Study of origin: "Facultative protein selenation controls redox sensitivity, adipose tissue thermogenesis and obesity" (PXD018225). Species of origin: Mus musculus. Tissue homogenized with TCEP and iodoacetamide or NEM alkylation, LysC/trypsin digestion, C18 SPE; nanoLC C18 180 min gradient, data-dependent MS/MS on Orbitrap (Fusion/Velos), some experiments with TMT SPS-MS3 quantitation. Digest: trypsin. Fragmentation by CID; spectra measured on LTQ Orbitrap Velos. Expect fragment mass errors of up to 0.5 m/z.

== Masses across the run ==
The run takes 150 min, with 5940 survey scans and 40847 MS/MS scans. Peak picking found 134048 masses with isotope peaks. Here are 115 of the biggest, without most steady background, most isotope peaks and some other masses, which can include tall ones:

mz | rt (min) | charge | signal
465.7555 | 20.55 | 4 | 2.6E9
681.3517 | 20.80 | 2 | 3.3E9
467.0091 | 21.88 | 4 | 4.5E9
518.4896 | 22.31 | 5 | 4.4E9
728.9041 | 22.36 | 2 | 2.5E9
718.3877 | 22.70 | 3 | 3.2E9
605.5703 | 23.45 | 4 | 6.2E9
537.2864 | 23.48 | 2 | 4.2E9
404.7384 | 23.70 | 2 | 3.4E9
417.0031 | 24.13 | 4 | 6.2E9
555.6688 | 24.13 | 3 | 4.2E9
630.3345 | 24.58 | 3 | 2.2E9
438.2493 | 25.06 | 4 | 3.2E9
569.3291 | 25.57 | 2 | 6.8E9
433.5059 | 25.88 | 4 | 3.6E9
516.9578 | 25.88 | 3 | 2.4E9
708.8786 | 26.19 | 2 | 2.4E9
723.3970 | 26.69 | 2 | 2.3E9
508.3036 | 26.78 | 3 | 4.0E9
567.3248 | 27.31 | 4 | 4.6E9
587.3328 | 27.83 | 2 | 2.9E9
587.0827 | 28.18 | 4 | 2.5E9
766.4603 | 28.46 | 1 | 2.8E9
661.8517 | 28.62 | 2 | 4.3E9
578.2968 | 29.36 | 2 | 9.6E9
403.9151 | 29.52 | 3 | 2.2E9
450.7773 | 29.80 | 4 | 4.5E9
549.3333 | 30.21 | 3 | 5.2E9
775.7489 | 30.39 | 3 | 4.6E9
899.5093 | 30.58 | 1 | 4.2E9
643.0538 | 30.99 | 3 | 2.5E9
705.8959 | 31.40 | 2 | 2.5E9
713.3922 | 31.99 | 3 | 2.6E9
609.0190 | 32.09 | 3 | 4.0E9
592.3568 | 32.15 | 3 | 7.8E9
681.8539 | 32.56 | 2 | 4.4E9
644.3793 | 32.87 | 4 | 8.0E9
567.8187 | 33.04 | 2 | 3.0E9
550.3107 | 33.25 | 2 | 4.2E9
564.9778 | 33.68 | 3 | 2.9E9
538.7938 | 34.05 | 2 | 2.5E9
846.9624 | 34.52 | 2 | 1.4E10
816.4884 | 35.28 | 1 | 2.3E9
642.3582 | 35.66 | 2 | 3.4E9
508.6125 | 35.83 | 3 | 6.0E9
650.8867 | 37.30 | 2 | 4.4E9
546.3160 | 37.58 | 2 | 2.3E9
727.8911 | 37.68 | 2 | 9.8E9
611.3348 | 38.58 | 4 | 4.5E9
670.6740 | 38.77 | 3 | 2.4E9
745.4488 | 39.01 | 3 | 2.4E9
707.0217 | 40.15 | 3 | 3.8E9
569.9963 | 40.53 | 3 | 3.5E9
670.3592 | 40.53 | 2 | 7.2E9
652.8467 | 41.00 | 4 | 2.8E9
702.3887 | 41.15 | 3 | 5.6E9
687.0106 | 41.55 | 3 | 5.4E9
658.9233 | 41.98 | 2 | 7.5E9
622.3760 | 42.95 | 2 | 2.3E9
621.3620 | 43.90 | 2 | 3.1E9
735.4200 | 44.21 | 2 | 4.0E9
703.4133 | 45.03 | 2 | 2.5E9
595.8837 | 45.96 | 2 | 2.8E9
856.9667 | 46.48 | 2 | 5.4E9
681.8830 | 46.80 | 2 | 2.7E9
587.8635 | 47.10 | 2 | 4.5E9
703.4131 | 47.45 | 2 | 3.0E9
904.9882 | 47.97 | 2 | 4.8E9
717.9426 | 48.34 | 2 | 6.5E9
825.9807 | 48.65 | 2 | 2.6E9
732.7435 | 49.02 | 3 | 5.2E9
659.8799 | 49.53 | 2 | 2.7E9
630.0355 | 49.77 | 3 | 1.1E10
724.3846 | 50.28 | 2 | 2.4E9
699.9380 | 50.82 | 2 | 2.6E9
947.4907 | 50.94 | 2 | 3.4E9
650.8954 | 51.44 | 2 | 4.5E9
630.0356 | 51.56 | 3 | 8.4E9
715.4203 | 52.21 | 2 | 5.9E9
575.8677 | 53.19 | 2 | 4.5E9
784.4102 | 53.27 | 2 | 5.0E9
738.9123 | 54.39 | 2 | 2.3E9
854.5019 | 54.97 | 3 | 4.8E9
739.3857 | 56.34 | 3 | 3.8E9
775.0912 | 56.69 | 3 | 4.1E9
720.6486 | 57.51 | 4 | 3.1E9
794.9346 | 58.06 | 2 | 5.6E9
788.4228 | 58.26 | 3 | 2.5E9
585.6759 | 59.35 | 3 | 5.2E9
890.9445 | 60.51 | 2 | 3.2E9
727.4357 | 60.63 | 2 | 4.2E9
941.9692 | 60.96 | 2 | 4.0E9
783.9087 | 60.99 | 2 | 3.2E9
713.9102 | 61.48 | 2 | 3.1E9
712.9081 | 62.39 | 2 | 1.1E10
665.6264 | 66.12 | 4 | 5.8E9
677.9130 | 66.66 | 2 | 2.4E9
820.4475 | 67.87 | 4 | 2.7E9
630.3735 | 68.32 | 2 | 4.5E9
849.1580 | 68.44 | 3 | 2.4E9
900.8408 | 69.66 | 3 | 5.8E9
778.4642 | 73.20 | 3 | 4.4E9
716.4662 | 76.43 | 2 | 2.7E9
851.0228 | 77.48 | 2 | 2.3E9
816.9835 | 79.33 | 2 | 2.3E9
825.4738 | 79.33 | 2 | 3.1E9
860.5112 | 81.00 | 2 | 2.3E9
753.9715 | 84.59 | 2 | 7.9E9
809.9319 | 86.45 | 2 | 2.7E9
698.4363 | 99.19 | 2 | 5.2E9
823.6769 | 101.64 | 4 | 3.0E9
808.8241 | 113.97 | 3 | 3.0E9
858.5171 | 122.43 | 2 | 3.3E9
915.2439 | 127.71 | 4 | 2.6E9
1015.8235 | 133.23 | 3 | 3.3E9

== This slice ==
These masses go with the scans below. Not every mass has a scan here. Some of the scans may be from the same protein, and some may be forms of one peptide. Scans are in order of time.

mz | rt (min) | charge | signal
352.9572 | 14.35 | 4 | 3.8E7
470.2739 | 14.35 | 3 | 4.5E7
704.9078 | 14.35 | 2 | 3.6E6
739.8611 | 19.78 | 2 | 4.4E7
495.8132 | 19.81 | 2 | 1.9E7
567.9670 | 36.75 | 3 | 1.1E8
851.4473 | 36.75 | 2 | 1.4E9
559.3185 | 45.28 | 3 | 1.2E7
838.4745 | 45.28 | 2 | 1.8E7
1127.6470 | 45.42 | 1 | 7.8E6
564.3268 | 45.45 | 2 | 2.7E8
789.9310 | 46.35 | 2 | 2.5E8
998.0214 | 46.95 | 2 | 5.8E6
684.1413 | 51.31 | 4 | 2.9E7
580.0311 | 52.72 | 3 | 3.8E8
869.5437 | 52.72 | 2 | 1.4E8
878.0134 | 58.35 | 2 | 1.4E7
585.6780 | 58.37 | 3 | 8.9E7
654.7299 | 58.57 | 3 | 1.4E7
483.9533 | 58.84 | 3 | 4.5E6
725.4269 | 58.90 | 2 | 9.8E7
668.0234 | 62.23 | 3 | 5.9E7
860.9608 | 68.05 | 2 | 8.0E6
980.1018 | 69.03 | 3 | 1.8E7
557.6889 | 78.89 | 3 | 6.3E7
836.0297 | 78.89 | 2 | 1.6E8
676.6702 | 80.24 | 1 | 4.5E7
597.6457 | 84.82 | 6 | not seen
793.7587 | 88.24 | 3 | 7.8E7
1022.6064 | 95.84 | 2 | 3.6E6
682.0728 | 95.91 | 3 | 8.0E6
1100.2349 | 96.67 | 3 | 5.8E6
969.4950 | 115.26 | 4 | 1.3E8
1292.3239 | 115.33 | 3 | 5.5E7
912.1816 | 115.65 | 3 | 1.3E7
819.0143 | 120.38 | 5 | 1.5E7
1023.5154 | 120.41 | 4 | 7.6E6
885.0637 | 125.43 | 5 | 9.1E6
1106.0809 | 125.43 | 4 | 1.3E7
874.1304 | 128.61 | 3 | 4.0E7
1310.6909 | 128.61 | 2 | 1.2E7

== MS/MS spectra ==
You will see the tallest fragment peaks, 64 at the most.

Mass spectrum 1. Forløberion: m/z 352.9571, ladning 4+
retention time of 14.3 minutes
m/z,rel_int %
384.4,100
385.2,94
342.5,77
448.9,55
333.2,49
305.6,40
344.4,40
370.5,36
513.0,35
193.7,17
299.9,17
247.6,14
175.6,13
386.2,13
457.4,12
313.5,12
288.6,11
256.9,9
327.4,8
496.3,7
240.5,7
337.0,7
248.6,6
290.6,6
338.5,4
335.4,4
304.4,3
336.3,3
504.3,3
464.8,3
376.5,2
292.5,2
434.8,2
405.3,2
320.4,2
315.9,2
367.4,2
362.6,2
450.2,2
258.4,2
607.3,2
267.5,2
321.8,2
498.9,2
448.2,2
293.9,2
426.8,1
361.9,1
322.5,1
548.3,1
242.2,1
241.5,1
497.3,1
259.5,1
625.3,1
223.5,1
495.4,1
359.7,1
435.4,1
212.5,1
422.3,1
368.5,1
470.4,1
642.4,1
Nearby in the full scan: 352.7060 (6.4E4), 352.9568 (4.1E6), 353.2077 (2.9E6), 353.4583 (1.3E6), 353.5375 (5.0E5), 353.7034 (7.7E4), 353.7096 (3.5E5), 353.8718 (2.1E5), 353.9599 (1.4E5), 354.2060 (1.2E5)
Sequences that fit:
  [TMT6plex]-RFPHEQPLR (0.99)
Annotated peaks:
384.4 b4++
448.9 b5++
193.7 b1++
299.9 b5+++
256.9 y4++ or b4+++

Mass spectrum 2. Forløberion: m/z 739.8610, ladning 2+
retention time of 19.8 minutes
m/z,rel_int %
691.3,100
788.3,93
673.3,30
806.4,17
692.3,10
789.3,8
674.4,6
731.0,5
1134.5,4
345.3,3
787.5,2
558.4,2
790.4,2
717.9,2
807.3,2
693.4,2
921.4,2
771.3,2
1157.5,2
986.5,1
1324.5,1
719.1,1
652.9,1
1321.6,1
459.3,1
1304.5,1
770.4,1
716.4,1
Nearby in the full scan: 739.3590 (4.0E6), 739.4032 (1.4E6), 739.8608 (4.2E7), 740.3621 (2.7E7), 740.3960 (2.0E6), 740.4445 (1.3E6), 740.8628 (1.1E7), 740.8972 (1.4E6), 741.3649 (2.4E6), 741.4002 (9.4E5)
Sequences that fit:
  [TMT6plex]-DNVDDPTGNFR (0.99)
Annotated peaks:
691.3 y6+
788.3 b5+
673.3 b4+
806.4 y7+
692.3 y6+ iso1
731.0 parent-H2O++
1134.5 y10+
345.3 b1+
558.4 b3+
807.3 y7+ iso1
771.3 b5-NH3+
1157.5 b9+
986.5 b7+
459.3 b2+
770.4 b5-H2O+

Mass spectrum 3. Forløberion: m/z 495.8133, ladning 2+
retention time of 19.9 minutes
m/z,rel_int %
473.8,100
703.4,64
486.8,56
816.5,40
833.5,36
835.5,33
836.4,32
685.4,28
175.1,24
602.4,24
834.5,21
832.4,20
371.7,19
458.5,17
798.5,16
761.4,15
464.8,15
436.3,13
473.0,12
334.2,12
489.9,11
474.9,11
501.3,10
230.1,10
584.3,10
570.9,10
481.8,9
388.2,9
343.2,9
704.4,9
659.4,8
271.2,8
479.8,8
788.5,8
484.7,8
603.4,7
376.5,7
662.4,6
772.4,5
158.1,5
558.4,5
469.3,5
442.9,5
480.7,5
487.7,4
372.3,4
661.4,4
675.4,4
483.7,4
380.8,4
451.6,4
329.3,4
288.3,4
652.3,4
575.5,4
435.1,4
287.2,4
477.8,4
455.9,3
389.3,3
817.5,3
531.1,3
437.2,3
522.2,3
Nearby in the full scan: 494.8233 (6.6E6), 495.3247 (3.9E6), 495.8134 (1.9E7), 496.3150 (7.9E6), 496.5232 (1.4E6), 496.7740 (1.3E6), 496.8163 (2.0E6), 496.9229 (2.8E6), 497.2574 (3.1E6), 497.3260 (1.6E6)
Sequences that fit:
  [TMT6plex]-GTITTLR (0.99)
Annotated peaks:
703.4 b5+
486.8 parent-H2O++
816.5 b6+
685.4 b5-H2O+
175.1 y1+
602.4 b4+
798.5 b6-H2O+
501.3 b3+
584.3 b4-H2O+
388.2 b2+
704.4 y6+
271.2 y2-NH3+
788.5 a6+
158.1 y1-NH3+
675.4 a5+
288.3 y2+
287.2 b1+
389.3 y3+
817.5 b6+ iso1

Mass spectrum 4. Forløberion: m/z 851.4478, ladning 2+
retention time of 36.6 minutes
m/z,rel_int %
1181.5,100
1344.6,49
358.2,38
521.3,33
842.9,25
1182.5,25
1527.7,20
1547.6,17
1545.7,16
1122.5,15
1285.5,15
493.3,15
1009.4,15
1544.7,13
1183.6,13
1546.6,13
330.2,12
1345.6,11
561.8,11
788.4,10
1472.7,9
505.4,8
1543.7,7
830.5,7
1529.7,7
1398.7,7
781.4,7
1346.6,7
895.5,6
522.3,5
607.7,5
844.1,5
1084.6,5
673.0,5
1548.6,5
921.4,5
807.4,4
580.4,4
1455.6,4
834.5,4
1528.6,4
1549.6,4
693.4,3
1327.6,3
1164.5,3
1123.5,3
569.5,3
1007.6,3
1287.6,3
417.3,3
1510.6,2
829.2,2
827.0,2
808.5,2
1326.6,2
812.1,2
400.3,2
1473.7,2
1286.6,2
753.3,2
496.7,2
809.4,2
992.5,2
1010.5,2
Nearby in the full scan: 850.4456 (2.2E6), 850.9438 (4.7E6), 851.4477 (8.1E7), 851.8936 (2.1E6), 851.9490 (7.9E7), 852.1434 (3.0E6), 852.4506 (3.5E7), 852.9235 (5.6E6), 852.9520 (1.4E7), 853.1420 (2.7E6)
Sequences that fit:
  [TMT6plex]-QYPYNNLYLER (0.99)
Annotated peaks:
1181.5 y9+
1344.6 y10+
358.2 b1+
521.3 b2+
1182.5 y9+ iso1
1527.7 b10+
1122.5 b7+
1285.5 b8+
493.3 a2+
1009.4 b6+
330.2 a1+
1345.6 y10+ iso1
1398.7 b9+
781.4 b4+
895.5 b5+
522.3 b2+ iso1
1084.6 y8+
673.0 y10++
921.4 y7+
807.4 y6+
1528.6 b10+ iso1
693.4 y5+
1327.6 y10-NH3+
1164.5 y9-NH3+
1123.5 b7+ iso1
417.3 y3+
1510.6 b10-NH3+
808.5 y6+ iso1
1326.6 y10-H2O+
1286.6 b8+ iso1
753.3 a4+
992.5 b6-NH3+
1010.5 b6+ iso1

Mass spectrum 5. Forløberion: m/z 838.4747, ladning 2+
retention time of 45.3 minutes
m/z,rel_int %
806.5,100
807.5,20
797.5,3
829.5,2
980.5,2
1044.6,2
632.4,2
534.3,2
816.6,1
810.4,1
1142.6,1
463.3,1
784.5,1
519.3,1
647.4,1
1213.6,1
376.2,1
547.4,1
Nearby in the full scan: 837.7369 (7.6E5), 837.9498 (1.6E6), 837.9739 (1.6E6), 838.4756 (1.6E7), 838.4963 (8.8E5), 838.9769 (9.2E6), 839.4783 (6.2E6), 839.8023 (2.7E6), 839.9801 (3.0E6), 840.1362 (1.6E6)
Sequences that fit:
  [TMT6plex]-STTISM[Oxidation]YLASK[TMT6plex] (0.90)
Annotated peaks:
829.5 parent-H2O++
632.4 b4+
534.3 y3+
1142.6 b8+
463.3 y2+
519.3 b3+
647.4 y4+
1213.6 b9+

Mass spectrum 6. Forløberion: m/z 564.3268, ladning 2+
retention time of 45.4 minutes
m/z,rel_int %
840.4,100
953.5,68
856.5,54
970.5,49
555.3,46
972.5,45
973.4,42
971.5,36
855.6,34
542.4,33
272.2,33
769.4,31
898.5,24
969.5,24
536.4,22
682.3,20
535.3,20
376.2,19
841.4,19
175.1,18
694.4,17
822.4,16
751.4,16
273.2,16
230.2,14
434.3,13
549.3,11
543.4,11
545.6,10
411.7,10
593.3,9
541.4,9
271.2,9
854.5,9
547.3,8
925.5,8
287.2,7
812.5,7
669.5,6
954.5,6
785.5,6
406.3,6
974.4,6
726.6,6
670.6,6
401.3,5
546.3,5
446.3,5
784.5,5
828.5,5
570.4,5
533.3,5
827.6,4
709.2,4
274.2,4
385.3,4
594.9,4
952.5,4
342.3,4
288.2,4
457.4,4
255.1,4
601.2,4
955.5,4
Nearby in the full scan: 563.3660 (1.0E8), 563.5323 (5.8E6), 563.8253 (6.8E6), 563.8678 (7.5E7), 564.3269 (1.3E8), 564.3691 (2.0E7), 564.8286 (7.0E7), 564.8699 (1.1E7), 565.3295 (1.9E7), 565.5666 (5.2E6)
Sequences that fit:
  [TMT6plex]-GFTFSALR (0.99)
Annotated peaks:
840.4 b6+
953.5 b7+
555.3 parent-H2O++
769.4 b5+
682.3 b4+
535.3 b3+
841.4 y7+
175.1 y1+
694.4 y6+
822.4 b6-H2O+
751.4 b5-H2O+
434.3 b2+
593.3 y5+
271.2 y2-NH3+
925.5 a7+
287.2 b1+
812.5 a6+
954.5 b7+ iso1
406.3 a2+
446.3 y4+
342.3 y3-NH3+

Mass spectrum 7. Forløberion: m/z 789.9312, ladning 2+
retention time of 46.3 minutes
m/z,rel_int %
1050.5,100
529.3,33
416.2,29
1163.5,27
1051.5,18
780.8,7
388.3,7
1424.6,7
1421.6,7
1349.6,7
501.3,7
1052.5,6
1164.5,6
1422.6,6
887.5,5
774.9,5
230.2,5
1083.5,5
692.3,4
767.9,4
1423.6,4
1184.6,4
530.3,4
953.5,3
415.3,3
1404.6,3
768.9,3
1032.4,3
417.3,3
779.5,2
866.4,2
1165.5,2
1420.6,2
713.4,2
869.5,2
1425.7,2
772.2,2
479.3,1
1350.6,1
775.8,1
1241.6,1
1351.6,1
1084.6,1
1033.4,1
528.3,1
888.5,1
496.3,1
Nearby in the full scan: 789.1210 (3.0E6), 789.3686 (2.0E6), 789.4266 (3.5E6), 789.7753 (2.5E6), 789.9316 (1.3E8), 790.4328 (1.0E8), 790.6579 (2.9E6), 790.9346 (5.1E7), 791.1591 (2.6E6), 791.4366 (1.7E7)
Sequences that fit:
  [TMT6plex]-VSIPSWMRMSR (0.60)
  other (0.40)
Annotated peaks:
1050.5 y8+
529.3 b3+
416.2 b2+
1163.5 y9+
1051.5 y8+ iso1
780.8 parent-H2O++
388.3 a2+
501.3 a3+
1164.5 y9+ iso1
530.3 b3+ iso1
953.5 y7+
1404.6 b10+
1032.4 y8-H2O+
417.3 b2+ iso1
866.4 y6+
713.4 b5+

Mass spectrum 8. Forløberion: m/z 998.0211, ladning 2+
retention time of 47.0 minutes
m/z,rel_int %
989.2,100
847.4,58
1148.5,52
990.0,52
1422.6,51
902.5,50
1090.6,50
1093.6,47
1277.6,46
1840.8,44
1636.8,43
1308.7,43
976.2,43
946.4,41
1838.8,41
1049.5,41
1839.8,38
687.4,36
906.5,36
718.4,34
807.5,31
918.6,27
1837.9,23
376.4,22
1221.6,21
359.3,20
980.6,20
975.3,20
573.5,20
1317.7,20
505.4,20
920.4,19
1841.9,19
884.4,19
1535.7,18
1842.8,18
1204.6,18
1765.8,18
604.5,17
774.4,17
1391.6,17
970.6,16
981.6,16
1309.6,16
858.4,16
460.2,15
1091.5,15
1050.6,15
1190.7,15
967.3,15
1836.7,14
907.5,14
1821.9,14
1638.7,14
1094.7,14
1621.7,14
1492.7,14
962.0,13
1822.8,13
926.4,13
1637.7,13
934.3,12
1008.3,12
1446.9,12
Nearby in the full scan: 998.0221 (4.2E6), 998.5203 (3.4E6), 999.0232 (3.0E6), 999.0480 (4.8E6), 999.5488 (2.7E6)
Sequences that fit:
  [TMT6plex]-ETLNSQFVENC[Nethylmaleimide]K[TMT6plex] (0.99)
Annotated peaks:
989.2 parent-H2O++
847.4 y4+
1148.5 b8+
990.0 parent-NH3++
1422.6 y9+
902.5 b6+
1093.6 y6+
1277.6 b9+
1636.8 y11+
1308.7 y8+
946.4 y5+
1049.5 b7+
687.4 b4+
718.4 y3+
376.4 y1+
1221.6 y7+
359.3 b1+ or y1-NH3+
573.5 b3+
884.4 b6-H2O+
1535.7 y10+
1204.6 y7-NH3+
604.5 y2+
774.4 b5+
1391.6 b10+
1309.6 y8+ iso1
460.2 b2+
1050.6 b7+ iso1
1094.7 y6+ iso1
1637.7 y11+ iso1

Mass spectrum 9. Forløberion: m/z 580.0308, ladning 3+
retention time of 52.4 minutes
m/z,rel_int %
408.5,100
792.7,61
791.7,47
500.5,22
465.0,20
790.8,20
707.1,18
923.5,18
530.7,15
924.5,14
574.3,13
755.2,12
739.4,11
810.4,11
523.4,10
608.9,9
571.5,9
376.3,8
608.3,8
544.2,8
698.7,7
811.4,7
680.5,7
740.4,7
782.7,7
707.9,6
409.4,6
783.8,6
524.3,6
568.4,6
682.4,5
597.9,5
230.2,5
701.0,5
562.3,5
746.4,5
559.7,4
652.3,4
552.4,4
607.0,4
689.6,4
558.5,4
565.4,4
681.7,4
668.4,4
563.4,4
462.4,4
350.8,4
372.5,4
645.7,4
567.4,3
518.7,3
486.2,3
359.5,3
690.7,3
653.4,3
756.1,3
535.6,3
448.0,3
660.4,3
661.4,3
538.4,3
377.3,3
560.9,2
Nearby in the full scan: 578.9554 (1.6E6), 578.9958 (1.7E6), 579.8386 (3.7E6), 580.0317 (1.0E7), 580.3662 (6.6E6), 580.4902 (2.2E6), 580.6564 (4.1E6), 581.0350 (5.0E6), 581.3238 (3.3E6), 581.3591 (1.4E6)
Sequences that fit:
  [TMT6plex]-LK[TMT6plex]DIASEFK[TMT6plex] (0.99)
Annotated peaks:
408.5 b3++
500.5 b5++
465.0 b4++
923.5 y6+
574.3 parent-H2O+++
739.4 y4+
810.4 y5+
523.4 y2+
376.3 y1+
608.3 b7++
544.2 b6++
811.4 y5+ iso1
740.4 y4+ iso1
652.3 y3+
462.4 y6++
377.3 y1+ iso1

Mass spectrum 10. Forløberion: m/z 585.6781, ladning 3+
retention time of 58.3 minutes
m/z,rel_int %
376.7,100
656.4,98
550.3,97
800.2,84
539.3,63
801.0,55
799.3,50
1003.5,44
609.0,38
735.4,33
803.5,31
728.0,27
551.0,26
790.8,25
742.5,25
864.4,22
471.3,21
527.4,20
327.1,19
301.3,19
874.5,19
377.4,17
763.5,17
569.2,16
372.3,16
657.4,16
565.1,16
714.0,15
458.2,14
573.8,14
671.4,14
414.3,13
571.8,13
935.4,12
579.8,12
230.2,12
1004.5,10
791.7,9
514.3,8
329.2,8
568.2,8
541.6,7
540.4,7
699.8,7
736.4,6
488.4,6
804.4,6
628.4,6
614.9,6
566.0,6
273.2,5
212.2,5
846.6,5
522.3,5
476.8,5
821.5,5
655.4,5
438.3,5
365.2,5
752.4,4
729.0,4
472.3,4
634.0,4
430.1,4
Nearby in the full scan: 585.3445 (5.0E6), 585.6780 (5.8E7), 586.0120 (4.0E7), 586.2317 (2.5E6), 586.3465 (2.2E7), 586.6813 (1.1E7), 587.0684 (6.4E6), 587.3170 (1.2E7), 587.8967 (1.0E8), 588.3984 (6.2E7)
Sequences that fit:
  [TMT6plex]-ALLEFAEGRPLGPR (0.99)
Annotated peaks:
376.7 y7++
656.4 b4+
550.3 y10++
539.3 y5+
1003.5 b7+
609.0 b9++
803.5 b5+
728.0 y13++
790.8 b13++
742.5 b12++
864.4 y8-NH3+
527.4 b3+
301.3 b1+
874.5 b6+
714.0 b11++
671.4 y12++
414.3 b2+
579.8 parent-H2O+++
1004.5 b7+ iso1
329.2 y3+
540.4 y5+ iso1
804.4 b5+ iso1
628.4 a4+
614.9 y11++
273.2 a1+
846.6 a6+
476.8 y9++
752.4 y7+

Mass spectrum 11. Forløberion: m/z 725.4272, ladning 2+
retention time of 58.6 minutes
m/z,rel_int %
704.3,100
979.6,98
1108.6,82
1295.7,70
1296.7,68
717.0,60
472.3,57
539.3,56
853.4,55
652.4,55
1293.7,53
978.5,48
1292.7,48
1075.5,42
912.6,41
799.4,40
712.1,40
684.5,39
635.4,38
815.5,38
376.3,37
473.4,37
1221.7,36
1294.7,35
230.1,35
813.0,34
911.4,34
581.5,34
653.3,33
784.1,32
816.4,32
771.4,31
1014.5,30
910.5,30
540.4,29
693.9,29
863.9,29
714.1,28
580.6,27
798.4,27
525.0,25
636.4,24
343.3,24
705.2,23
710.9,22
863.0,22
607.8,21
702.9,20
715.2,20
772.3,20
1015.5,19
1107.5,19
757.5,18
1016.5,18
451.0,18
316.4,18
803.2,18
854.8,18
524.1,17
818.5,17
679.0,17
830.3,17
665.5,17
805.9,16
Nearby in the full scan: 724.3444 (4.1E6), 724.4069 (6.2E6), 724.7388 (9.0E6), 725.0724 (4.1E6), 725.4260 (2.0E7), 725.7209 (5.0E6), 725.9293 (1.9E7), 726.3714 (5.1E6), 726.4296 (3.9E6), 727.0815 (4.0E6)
Sequences that fit:
  [TMT6plex]-LEYYLYK[TMT6plex] (0.99)
Annotated peaks:
472.3 b2+
539.3 y2+
652.4 y3+
978.5 y5+
635.4 b3+
815.5 y4+
376.3 y1+
911.4 b5+
798.4 b4+
343.3 b1+
1107.5 y6+

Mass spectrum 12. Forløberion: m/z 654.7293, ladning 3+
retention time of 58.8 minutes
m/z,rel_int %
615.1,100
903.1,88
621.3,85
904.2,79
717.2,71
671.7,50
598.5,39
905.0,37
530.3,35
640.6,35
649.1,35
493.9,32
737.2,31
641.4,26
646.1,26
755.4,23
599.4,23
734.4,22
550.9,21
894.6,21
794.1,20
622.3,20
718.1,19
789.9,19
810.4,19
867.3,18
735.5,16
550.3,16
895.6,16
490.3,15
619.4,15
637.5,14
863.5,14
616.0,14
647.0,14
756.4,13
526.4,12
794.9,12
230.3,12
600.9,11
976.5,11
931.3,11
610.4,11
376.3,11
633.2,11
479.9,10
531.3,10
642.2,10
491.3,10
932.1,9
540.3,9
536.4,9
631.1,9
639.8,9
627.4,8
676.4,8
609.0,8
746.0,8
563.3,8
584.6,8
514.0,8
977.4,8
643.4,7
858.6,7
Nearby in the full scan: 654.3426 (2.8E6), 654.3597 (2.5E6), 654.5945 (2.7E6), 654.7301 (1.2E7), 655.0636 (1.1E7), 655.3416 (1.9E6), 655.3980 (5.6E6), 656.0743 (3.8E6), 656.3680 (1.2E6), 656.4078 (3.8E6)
Sequences that fit:
  [TMT6plex]-NADK[TMT6plex]VLELMNK[TMT6plex] (0.99)
Annotated peaks:
615.1 b7++
621.3 y3+
717.2 y8++
671.7 b8++
530.3 b3+
493.9 b5++
737.2 b9++
734.4 y4+
794.1 b10++
622.3 y3+ iso1
550.3 b6++
490.3 y2+
863.5 y5+
976.5 y6+
376.3 y1+
531.3 b3+ iso1
977.4 y6+ iso1

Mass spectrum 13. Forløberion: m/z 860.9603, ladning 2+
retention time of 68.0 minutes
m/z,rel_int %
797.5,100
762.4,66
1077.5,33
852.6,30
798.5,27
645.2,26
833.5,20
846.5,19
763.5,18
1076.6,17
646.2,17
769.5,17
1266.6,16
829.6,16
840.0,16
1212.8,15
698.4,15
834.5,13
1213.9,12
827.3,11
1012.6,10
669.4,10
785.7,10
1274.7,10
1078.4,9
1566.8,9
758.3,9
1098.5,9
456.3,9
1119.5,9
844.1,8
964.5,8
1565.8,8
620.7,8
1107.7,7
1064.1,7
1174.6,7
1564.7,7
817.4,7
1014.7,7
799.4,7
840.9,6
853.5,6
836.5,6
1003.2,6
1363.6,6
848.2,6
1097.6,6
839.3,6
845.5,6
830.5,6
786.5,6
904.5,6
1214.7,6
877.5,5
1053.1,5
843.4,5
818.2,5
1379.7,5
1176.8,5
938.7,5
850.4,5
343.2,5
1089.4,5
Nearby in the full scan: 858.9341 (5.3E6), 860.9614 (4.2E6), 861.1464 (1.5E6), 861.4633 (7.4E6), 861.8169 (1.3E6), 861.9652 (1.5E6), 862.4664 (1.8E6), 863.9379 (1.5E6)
Sequences that fit:
  [TMT6plex]-ENGDLSPFSGISLR (0.60)
  other (0.40)
Annotated peaks:
762.4 y7-NH3+
645.2 b4+
763.5 y7-NH3+ iso1
1076.6 y10+
827.3 b6-H2O+
758.3 b5+
456.3 b2-NH3+
1174.6 y11-NH3+
817.4 a6+
845.5 b6+
1176.8 b9+
1089.4 b8+

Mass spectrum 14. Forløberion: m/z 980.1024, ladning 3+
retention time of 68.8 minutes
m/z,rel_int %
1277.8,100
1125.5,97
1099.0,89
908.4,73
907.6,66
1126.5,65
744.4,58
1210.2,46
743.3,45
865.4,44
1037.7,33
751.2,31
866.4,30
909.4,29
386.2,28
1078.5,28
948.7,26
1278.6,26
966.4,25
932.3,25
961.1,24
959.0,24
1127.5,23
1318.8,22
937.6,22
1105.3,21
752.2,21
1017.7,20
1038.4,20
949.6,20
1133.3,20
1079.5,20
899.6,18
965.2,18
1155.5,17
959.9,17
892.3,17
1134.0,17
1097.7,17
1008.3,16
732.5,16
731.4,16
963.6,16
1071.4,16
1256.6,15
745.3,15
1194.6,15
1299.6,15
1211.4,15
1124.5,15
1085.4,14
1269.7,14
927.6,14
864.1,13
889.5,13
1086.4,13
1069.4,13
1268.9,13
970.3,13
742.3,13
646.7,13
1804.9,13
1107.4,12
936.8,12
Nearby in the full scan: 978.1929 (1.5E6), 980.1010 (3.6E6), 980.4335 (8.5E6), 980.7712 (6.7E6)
Sequences that fit:
  [TMT6plex]-VEDYEPYPDDGMGYGDYPM[Oxidation]LPNR (0.70)
  other (0.30)
Annotated peaks:
1125.5 b7+
907.6 y16++
1126.5 b7+ iso1
743.3 y6+
865.4 b5+
1037.7 y18++
866.4 b5+ iso1
386.2 y3+
1078.5 y9+
1079.5 y9+ iso1
1194.6 a8+
889.5 y7-NH3+

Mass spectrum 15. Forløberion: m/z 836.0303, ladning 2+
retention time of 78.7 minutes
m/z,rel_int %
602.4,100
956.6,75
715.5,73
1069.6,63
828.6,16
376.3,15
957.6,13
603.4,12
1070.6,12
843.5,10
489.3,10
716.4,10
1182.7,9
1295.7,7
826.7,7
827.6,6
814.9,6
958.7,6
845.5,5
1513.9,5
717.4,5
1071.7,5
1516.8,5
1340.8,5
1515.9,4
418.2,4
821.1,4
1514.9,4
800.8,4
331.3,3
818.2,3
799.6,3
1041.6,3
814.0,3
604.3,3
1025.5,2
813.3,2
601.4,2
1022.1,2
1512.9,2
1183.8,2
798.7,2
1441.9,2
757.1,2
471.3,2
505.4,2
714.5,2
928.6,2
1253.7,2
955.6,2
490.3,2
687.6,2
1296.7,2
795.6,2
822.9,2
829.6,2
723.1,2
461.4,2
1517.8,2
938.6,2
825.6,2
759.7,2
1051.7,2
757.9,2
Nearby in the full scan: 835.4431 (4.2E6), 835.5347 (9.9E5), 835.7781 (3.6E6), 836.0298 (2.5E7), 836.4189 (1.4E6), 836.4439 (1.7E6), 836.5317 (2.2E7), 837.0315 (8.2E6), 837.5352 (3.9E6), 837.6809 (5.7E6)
Sequences that fit:
  [TMT6plex]-TSALLLQLPEK[TMT6plex] (0.99)
Annotated peaks:
602.4 y3+ or b4+
956.6 y6+
715.5 y4+ or b5+
1069.6 y7+
828.6 b6+
376.3 y1+
957.6 y6+ iso1
1070.6 y7+ iso1
843.5 y5+
489.3 b3+
1182.7 y8+
1295.7 b10+
1340.8 y10+
418.2 b2+
331.3 b1+
1041.6 a8+
1183.8 y8+ iso1
471.3 b3-H2O+
505.4 y2+
928.6 a7+
490.3 b3+ iso1
1296.7 b10+ iso1
829.6 b6+ iso1

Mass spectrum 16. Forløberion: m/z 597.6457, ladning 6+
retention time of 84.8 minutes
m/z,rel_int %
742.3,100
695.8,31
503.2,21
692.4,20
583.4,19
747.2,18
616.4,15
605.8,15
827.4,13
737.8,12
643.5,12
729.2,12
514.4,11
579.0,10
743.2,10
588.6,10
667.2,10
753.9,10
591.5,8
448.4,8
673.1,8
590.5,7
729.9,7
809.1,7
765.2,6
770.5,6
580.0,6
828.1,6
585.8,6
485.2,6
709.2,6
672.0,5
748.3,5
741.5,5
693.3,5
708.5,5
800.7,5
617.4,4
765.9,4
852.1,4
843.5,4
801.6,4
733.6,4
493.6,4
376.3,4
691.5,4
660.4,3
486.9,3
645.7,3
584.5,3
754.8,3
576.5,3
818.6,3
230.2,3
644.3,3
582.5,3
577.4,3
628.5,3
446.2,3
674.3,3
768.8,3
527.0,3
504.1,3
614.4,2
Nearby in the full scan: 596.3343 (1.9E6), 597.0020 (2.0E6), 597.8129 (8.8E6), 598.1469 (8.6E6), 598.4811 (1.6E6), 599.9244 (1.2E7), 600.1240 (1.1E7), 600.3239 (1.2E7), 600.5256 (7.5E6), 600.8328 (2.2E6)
Sequences that fit:
  [TMT6plex]-EGSIWNHQPC[Nethylmaleimide]FLK[TMT6plex]DWEMHVHFK[TMT6plex] (0.99)
Annotated peaks:
503.2 b3+
692.4 y12+++
747.2 b14+++
616.4 b4+
827.4 b11++
643.5 y3-NH3+ or y11+++
514.4 y6++
579.0 y7++
753.9 b10++
591.5 b8++
617.4 b4+ iso1
376.3 y1+
660.4 y3+
504.1 b3+ iso1

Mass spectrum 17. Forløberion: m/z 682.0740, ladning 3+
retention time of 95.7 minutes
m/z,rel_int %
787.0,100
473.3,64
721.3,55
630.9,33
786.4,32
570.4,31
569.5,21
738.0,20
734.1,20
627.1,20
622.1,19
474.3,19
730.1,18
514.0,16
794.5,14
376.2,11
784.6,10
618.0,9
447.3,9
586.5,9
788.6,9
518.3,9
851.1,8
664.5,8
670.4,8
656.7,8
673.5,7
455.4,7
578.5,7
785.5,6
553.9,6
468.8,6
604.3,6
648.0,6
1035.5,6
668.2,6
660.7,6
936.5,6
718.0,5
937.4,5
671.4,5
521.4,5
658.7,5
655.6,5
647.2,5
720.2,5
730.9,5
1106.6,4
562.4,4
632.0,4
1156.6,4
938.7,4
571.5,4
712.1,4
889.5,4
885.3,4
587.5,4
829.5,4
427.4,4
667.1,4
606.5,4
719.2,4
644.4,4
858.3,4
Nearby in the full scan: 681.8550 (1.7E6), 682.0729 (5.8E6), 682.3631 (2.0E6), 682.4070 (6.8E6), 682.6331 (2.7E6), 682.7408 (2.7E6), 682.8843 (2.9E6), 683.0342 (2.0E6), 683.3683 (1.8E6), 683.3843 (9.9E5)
Sequences that fit:
  [TMT6plex]-LEEQVLTISSEIPK[TMT6plex] (0.98)
Annotated peaks:
787.0 y12++
473.3 y2+
721.3 b11-H2O++
786.4 b12++
569.5 b8-H2O++ or y3-NH3+
622.1 b9++
474.3 y2+ iso1
730.1 b11++
376.2 y1+
784.6 y5-H2O+
586.5 y3+
578.5 b8++
889.5 y6+
587.5 y3+ iso1

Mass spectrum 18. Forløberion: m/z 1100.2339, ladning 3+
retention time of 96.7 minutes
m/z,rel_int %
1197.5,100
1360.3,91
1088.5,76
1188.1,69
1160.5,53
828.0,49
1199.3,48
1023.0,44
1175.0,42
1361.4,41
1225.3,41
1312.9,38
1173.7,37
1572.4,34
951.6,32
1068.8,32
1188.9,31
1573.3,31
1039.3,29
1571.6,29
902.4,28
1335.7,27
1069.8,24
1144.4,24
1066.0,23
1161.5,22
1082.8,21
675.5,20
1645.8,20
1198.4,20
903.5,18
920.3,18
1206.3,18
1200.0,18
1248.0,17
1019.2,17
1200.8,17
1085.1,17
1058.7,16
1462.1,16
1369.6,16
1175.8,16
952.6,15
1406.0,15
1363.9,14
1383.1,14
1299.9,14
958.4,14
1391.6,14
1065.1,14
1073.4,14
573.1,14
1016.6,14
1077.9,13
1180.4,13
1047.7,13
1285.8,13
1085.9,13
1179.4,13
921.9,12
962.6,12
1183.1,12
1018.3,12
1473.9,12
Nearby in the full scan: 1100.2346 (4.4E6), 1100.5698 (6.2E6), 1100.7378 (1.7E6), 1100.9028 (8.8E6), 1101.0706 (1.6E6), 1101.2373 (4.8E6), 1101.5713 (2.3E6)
Sequences that fit:
  [TMT6plex]-C[Nethylmaleimide]DITDNQSEVADK[TMT6plex]TEDYLWLK[TMT6plex] (0.99)
Annotated peaks:
1199.3 y16++
1175.0 b16++
1312.9 b18++
951.6 y5+
902.4 b5+
1144.4 b7+
675.5 y3+
1645.8 b12+
903.5 b5+ iso1
920.3 y11++
1462.1 b20++
952.6 y5+ iso1
1406.0 b19++
1363.9 y19++
573.1 b2+
1016.6 b6+

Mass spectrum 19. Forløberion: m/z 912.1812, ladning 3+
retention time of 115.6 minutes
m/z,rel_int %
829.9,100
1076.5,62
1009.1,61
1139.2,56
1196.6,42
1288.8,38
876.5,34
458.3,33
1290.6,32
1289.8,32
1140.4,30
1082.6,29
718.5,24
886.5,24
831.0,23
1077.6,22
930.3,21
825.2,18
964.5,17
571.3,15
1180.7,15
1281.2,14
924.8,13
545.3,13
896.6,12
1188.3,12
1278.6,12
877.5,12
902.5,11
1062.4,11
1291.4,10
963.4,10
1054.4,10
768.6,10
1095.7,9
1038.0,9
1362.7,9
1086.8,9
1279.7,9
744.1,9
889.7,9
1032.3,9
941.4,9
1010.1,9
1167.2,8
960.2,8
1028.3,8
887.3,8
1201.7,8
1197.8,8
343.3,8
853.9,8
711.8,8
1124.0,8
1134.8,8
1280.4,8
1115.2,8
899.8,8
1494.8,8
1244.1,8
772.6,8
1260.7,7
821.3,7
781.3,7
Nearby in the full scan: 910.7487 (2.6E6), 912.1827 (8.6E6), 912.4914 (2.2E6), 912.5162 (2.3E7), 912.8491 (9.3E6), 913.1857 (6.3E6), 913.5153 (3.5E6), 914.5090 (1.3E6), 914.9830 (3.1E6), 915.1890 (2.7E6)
Sequences that fit:
  [TMT6plex]-IDIFPAK[TMT6plex]ENGDLSPFSGISLR (0.99)
Annotated peaks:
829.9 b11++
1076.5 y10+
1009.1 y17++
1139.2 y19++
1196.6 y20++
876.5 y8+
458.3 b2+
1082.6 y18++
718.5 b4+
886.5 b6+
1077.6 y10+ iso1
930.3 b13++
571.3 b3+
1180.7 b18++
545.3 y5+
877.5 y8+ iso1
963.4 y9+
1095.7 b16++
1362.7 y13+
744.1 b9++
343.3 b1+
1124.0 b17++
1115.2 b17-H2O++
772.6 b10++

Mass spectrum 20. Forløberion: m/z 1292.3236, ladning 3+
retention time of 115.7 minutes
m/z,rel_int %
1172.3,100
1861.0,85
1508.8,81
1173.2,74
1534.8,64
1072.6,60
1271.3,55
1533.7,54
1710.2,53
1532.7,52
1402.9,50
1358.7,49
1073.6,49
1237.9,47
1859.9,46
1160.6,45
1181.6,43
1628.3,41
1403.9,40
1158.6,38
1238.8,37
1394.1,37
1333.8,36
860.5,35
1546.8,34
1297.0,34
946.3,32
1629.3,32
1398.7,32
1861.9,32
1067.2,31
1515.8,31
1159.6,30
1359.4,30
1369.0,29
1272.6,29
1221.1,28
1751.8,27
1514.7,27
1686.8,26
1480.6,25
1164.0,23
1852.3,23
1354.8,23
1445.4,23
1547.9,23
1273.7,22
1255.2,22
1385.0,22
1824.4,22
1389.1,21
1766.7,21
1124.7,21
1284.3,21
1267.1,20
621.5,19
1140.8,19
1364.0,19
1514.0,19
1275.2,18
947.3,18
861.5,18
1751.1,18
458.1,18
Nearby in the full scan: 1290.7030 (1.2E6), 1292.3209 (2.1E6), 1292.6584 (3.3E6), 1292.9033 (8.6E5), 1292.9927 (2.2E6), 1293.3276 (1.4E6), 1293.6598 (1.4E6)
Sequences that fit:
  [TMT6plex]-DIYYNNMEEIC[Nethylmaleimide]GGEK[TMT6plex]PYLSPDILEEK[TMT6plex] (0.90)
Annotated peaks:
1172.3 b15++
1072.6 y7+
1533.7 y11+ iso1
1532.7 y11+
1358.7 b18++
1073.6 y7+ iso1
1237.9 y17++
1181.6 y16++
1628.3 y23++
860.5 y5+
1067.2 y15++
1272.6 b8+ or y9+
1514.7 b10+
621.5 b3+
861.5 y5+ iso1
458.1 b2+

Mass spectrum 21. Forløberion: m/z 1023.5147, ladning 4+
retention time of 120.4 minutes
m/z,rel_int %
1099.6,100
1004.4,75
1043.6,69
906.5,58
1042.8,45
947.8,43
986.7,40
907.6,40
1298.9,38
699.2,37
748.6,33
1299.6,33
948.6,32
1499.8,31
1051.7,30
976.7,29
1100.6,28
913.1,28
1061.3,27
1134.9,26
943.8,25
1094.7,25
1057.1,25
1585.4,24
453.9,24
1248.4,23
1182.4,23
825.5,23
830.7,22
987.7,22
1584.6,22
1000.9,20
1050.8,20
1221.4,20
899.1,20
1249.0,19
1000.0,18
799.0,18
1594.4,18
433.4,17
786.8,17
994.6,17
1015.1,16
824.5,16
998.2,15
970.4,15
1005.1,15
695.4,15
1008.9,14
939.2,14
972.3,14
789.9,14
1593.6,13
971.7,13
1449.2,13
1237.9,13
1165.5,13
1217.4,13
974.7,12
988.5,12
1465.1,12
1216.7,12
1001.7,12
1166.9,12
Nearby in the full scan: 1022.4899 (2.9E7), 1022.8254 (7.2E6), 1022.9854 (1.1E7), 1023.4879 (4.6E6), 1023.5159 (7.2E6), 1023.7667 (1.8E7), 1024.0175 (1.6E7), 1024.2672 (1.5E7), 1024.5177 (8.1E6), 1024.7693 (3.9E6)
Sequences that fit:
  [TMT6plex]-N[Deamidated]HIHSC[Nethylmaleimide]FSDVTC[Nethylmaleimide]FLLPHPGLQVATSPNFDGK[TMT6plex] (0.85)
  other (0.15)
Annotated peaks:
1099.6 b15++
1004.4 y17++
906.5 y6+
1042.8 b14++
947.8 y16++
986.7 b13++
907.6 y6+ iso1
1298.9 y21++
699.2 b9++
748.6 b10++
913.1 b12++
1094.7 y8+
453.9 y6++
1248.4 y20++
830.7 y14++
899.1 y15++
1000.0 b23+++
799.0 b11++
433.4 y2+
695.4 y4+
1593.6 b25++
1449.2 y24++
1165.5 y9+
1216.7 b17++

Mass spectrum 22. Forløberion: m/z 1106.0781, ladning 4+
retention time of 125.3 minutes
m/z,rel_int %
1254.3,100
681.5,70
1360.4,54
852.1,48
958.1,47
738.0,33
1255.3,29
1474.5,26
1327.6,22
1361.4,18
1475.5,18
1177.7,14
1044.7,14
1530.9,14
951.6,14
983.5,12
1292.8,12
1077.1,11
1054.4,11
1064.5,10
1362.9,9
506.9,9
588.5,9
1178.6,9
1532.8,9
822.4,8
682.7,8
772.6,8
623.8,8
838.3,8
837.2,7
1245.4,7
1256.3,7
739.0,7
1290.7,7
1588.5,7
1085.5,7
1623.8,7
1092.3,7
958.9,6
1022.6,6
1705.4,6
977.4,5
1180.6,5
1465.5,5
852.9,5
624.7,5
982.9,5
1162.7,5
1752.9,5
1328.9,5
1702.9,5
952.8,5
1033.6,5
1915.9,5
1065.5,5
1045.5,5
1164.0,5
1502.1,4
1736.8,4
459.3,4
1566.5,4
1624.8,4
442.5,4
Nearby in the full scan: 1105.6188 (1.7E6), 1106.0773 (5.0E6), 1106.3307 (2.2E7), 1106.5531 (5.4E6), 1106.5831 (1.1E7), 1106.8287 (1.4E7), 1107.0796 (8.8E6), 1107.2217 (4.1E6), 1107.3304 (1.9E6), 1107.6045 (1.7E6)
Sequences that fit:
  [TMT6plex]-K[TMT6plex]SPLQYADIC[Nethylmaleimide]PDPSASC[Nethylmaleimide]VTGFNQILLESHRPVQV (0.99)
Annotated peaks:
1254.3 y22++
681.5 b8++
1360.4 y24++
852.1 b10++
958.1 b12++
738.0 b9++
1474.5 y25++
1327.6 b30+++
1177.7 y10+
1530.9 y26++
951.6 y8+
983.5 y25+++
1292.8 b18++
1064.5 y9+
1362.9 b20-H2O++
506.9 b5++
588.5 b6++
1178.6 y10+ iso1
1532.8 y13+
822.4 y7+
623.8 b7++
1290.7 y11+
1588.5 y27++
1085.5 b15++
1623.8 y28++
1705.4 y29++
1702.9 b10+
1065.5 y9+ iso1
1502.1 b22++
1736.8 y15+
1566.5 b23++

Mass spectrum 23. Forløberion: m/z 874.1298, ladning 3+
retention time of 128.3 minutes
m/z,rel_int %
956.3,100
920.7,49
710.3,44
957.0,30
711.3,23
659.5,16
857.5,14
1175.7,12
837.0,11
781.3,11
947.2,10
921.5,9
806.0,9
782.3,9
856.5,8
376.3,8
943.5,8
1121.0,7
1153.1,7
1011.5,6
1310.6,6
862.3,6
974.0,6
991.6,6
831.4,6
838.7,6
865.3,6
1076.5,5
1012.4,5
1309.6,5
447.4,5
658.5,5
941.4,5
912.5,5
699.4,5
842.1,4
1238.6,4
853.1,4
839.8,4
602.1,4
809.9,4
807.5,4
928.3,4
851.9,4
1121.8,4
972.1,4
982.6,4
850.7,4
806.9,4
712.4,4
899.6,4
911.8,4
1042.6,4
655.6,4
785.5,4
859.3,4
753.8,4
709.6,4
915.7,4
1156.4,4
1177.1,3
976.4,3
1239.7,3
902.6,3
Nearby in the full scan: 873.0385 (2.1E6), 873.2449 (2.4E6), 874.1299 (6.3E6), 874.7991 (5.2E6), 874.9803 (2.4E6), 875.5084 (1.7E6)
Sequences that fit:
  [TMT6plex]-YSQYLQLLASDTQVAPC[Nethylmaleimide]LPR (0.90)
Annotated peaks:
956.3 b15++
920.7 b14++
710.3 y5+
711.3 y5+ iso1
781.3 y6+
947.2 b15-H2O++
856.5 a5+
1309.6 b9+
1238.6 b8+
1239.7 b8+ iso1

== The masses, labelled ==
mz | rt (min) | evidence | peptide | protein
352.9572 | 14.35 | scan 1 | [TMT6plex]-RFPHEQPLR | Mrpl38
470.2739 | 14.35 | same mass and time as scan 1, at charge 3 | [TMT6plex]-RFPHEQPLR | Mrpl38
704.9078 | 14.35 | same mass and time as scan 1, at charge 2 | [TMT6plex]-RFPHEQPLR | Mrpl38
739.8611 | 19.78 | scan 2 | [TMT6plex]-DNVDDPTGNFR | Lman2
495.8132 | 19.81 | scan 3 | [TMT6plex]-GTITTLR | Tmem135
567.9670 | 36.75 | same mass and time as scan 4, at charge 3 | [TMT6plex]-QYPYNNLYLER | Ndufb8
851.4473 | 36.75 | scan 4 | [TMT6plex]-QYPYNNLYLER | Ndufb8
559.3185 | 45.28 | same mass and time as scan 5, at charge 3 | [TMT6plex]-STTISM[Oxidation]YLASK[TMT6plex] | Tmem135
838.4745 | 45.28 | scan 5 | [TMT6plex]-STTISM[Oxidation]YLASK[TMT6plex] | Tmem135
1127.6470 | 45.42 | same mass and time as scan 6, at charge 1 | [TMT6plex]-GFTFSALR | Tmem135
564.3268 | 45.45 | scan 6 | [TMT6plex]-GFTFSALR | Tmem135
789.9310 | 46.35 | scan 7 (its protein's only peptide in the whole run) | [TMT6plex]-VSIPSWMRMSR (uncertain) | Polr2c, if the peptide is right (rests on one peptide)
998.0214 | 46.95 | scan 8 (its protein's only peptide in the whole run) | [TMT6plex]-ETLNSQFVENC[Nethylmaleimide]K[TMT6plex] | Mul1 (rests on one peptide)
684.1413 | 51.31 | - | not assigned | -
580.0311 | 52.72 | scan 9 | [TMT6plex]-LK[TMT6plex]DIASEFK[TMT6plex] | Atl3
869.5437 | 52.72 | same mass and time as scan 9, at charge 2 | [TMT6plex]-LK[TMT6plex]DIASEFK[TMT6plex] | Atl3
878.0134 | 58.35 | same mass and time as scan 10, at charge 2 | [TMT6plex]-ALLEFAEGRPLGPR | Polrmt
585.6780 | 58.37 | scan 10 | [TMT6plex]-ALLEFAEGRPLGPR | Polrmt
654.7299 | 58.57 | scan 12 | [TMT6plex]-NADK[TMT6plex]VLELMNK[TMT6plex] | Nup93
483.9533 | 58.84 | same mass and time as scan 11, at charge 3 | [TMT6plex]-LEYYLYK[TMT6plex] | Tmem135
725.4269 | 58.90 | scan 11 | [TMT6plex]-LEYYLYK[TMT6plex] | Tmem135
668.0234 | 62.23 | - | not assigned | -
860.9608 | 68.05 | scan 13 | [TMT6plex]-ENGDLSPFSGISLR (uncertain) | Plcg1, if the peptide is right
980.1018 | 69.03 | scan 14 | [TMT6plex]-VEDYEPYPDDGMGYGDYPM[Oxidation]LPNR (uncertain) | Ndufb8, if the peptide is right
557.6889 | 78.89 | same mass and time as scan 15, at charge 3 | [TMT6plex]-TSALLLQLPEK[TMT6plex] | Myo19
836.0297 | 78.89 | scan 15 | [TMT6plex]-TSALLLQLPEK[TMT6plex] | Myo19
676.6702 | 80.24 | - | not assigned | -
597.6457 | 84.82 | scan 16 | [TMT6plex]-EGSIWNHQPC[Nethylmaleimide]FLK[TMT6plex]DWEMHVHFK[TMT6plex] | Lman2
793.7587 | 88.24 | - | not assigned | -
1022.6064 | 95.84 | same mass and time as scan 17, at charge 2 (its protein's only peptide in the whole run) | [TMT6plex]-LEEQVLTISSEIPK[TMT6plex] | Rint1 (rests on one peptide)
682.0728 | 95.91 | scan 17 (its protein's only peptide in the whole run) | [TMT6plex]-LEEQVLTISSEIPK[TMT6plex] | Rint1 (rests on one peptide)
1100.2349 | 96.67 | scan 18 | [TMT6plex]-C[Nethylmaleimide]DITDNQSEVADK[TMT6plex]TEDYLWLK[TMT6plex] | Nup93
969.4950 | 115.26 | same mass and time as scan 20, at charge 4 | [TMT6plex]-DIYYNNMEEIC[Nethylmaleimide]GGEK[TMT6plex]PYLSPDILEEK[TMT6plex] | Atl3
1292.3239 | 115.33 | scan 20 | [TMT6plex]-DIYYNNMEEIC[Nethylmaleimide]GGEK[TMT6plex]PYLSPDILEEK[TMT6plex] | Atl3
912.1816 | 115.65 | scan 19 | [TMT6plex]-IDIFPAK[TMT6plex]ENGDLSPFSGISLR | Plcg1
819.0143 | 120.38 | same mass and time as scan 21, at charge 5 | [TMT6plex]-N[Deamidated]HIHSC[Nethylmaleimide]FSDVTC[Nethylmaleimide]FLLPHPGLQVATSPNFDGK[TMT6plex] | Atl3
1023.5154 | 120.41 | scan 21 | [TMT6plex]-N[Deamidated]HIHSC[Nethylmaleimide]FSDVTC[Nethylmaleimide]FLLPHPGLQVATSPNFDGK[TMT6plex] | Atl3
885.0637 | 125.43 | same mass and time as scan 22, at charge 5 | [TMT6plex]-K[TMT6plex]SPLQYADIC[Nethylmaleimide]PDPSASC[Nethylmaleimide]VTGFNQILLESHRPVQV | Myo19
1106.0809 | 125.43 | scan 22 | [TMT6plex]-K[TMT6plex]SPLQYADIC[Nethylmaleimide]PDPSASC[Nethylmaleimide]VTGFNQILLESHRPVQV | Myo19
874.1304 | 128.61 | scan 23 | [TMT6plex]-YSQYLQLLASDTQVAPC[Nethylmaleimide]LPR | Polrmt
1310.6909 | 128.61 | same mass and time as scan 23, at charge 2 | [TMT6plex]-YSQYLQLLASDTQVAPC[Nethylmaleimide]LPR | Polrmt

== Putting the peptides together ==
- Scans 2 and 16: 2 peptides of Vesicular integral-membrane protein VIP36 (Lman2, Q9DBH5). These scans cover residues 100-121 and 306-316 of its 358 residues.
- Scans 3, 5, 6 and 11: 4 peptides of Transmembrane protein 135 (Tmem135, Q9CYV5). These scans cover residues 57-63, 145-151, 177-184 and 346-356 of its 458 residues.
- Scans 9, 20 and 21: 3 peptides of Atlastin-3 (Atl3, Q91YH5). These scans cover residues 251-290 and 361-386 of its 541 residues.
- Scans 10 and 23: 2 peptides of DNA-directed RNA polymerase, mitochondrial (Polrmt, Q8BKF1). These scans cover residues 502-521 and 794-807 of its 1207 residues.
- Scans 12 and 18: 2 peptides of Nuclear pore complex protein Nup93 (Nup93, Q8BJ71). These scans cover residues 397-417 and 634-644 of its 819 residues.
- Scans 15 and 22: 2 peptides of Unconventional myosin-XIX (Myo19, Q5SV80). These scans cover residues 333-343 and 930-963 of its 963 residues.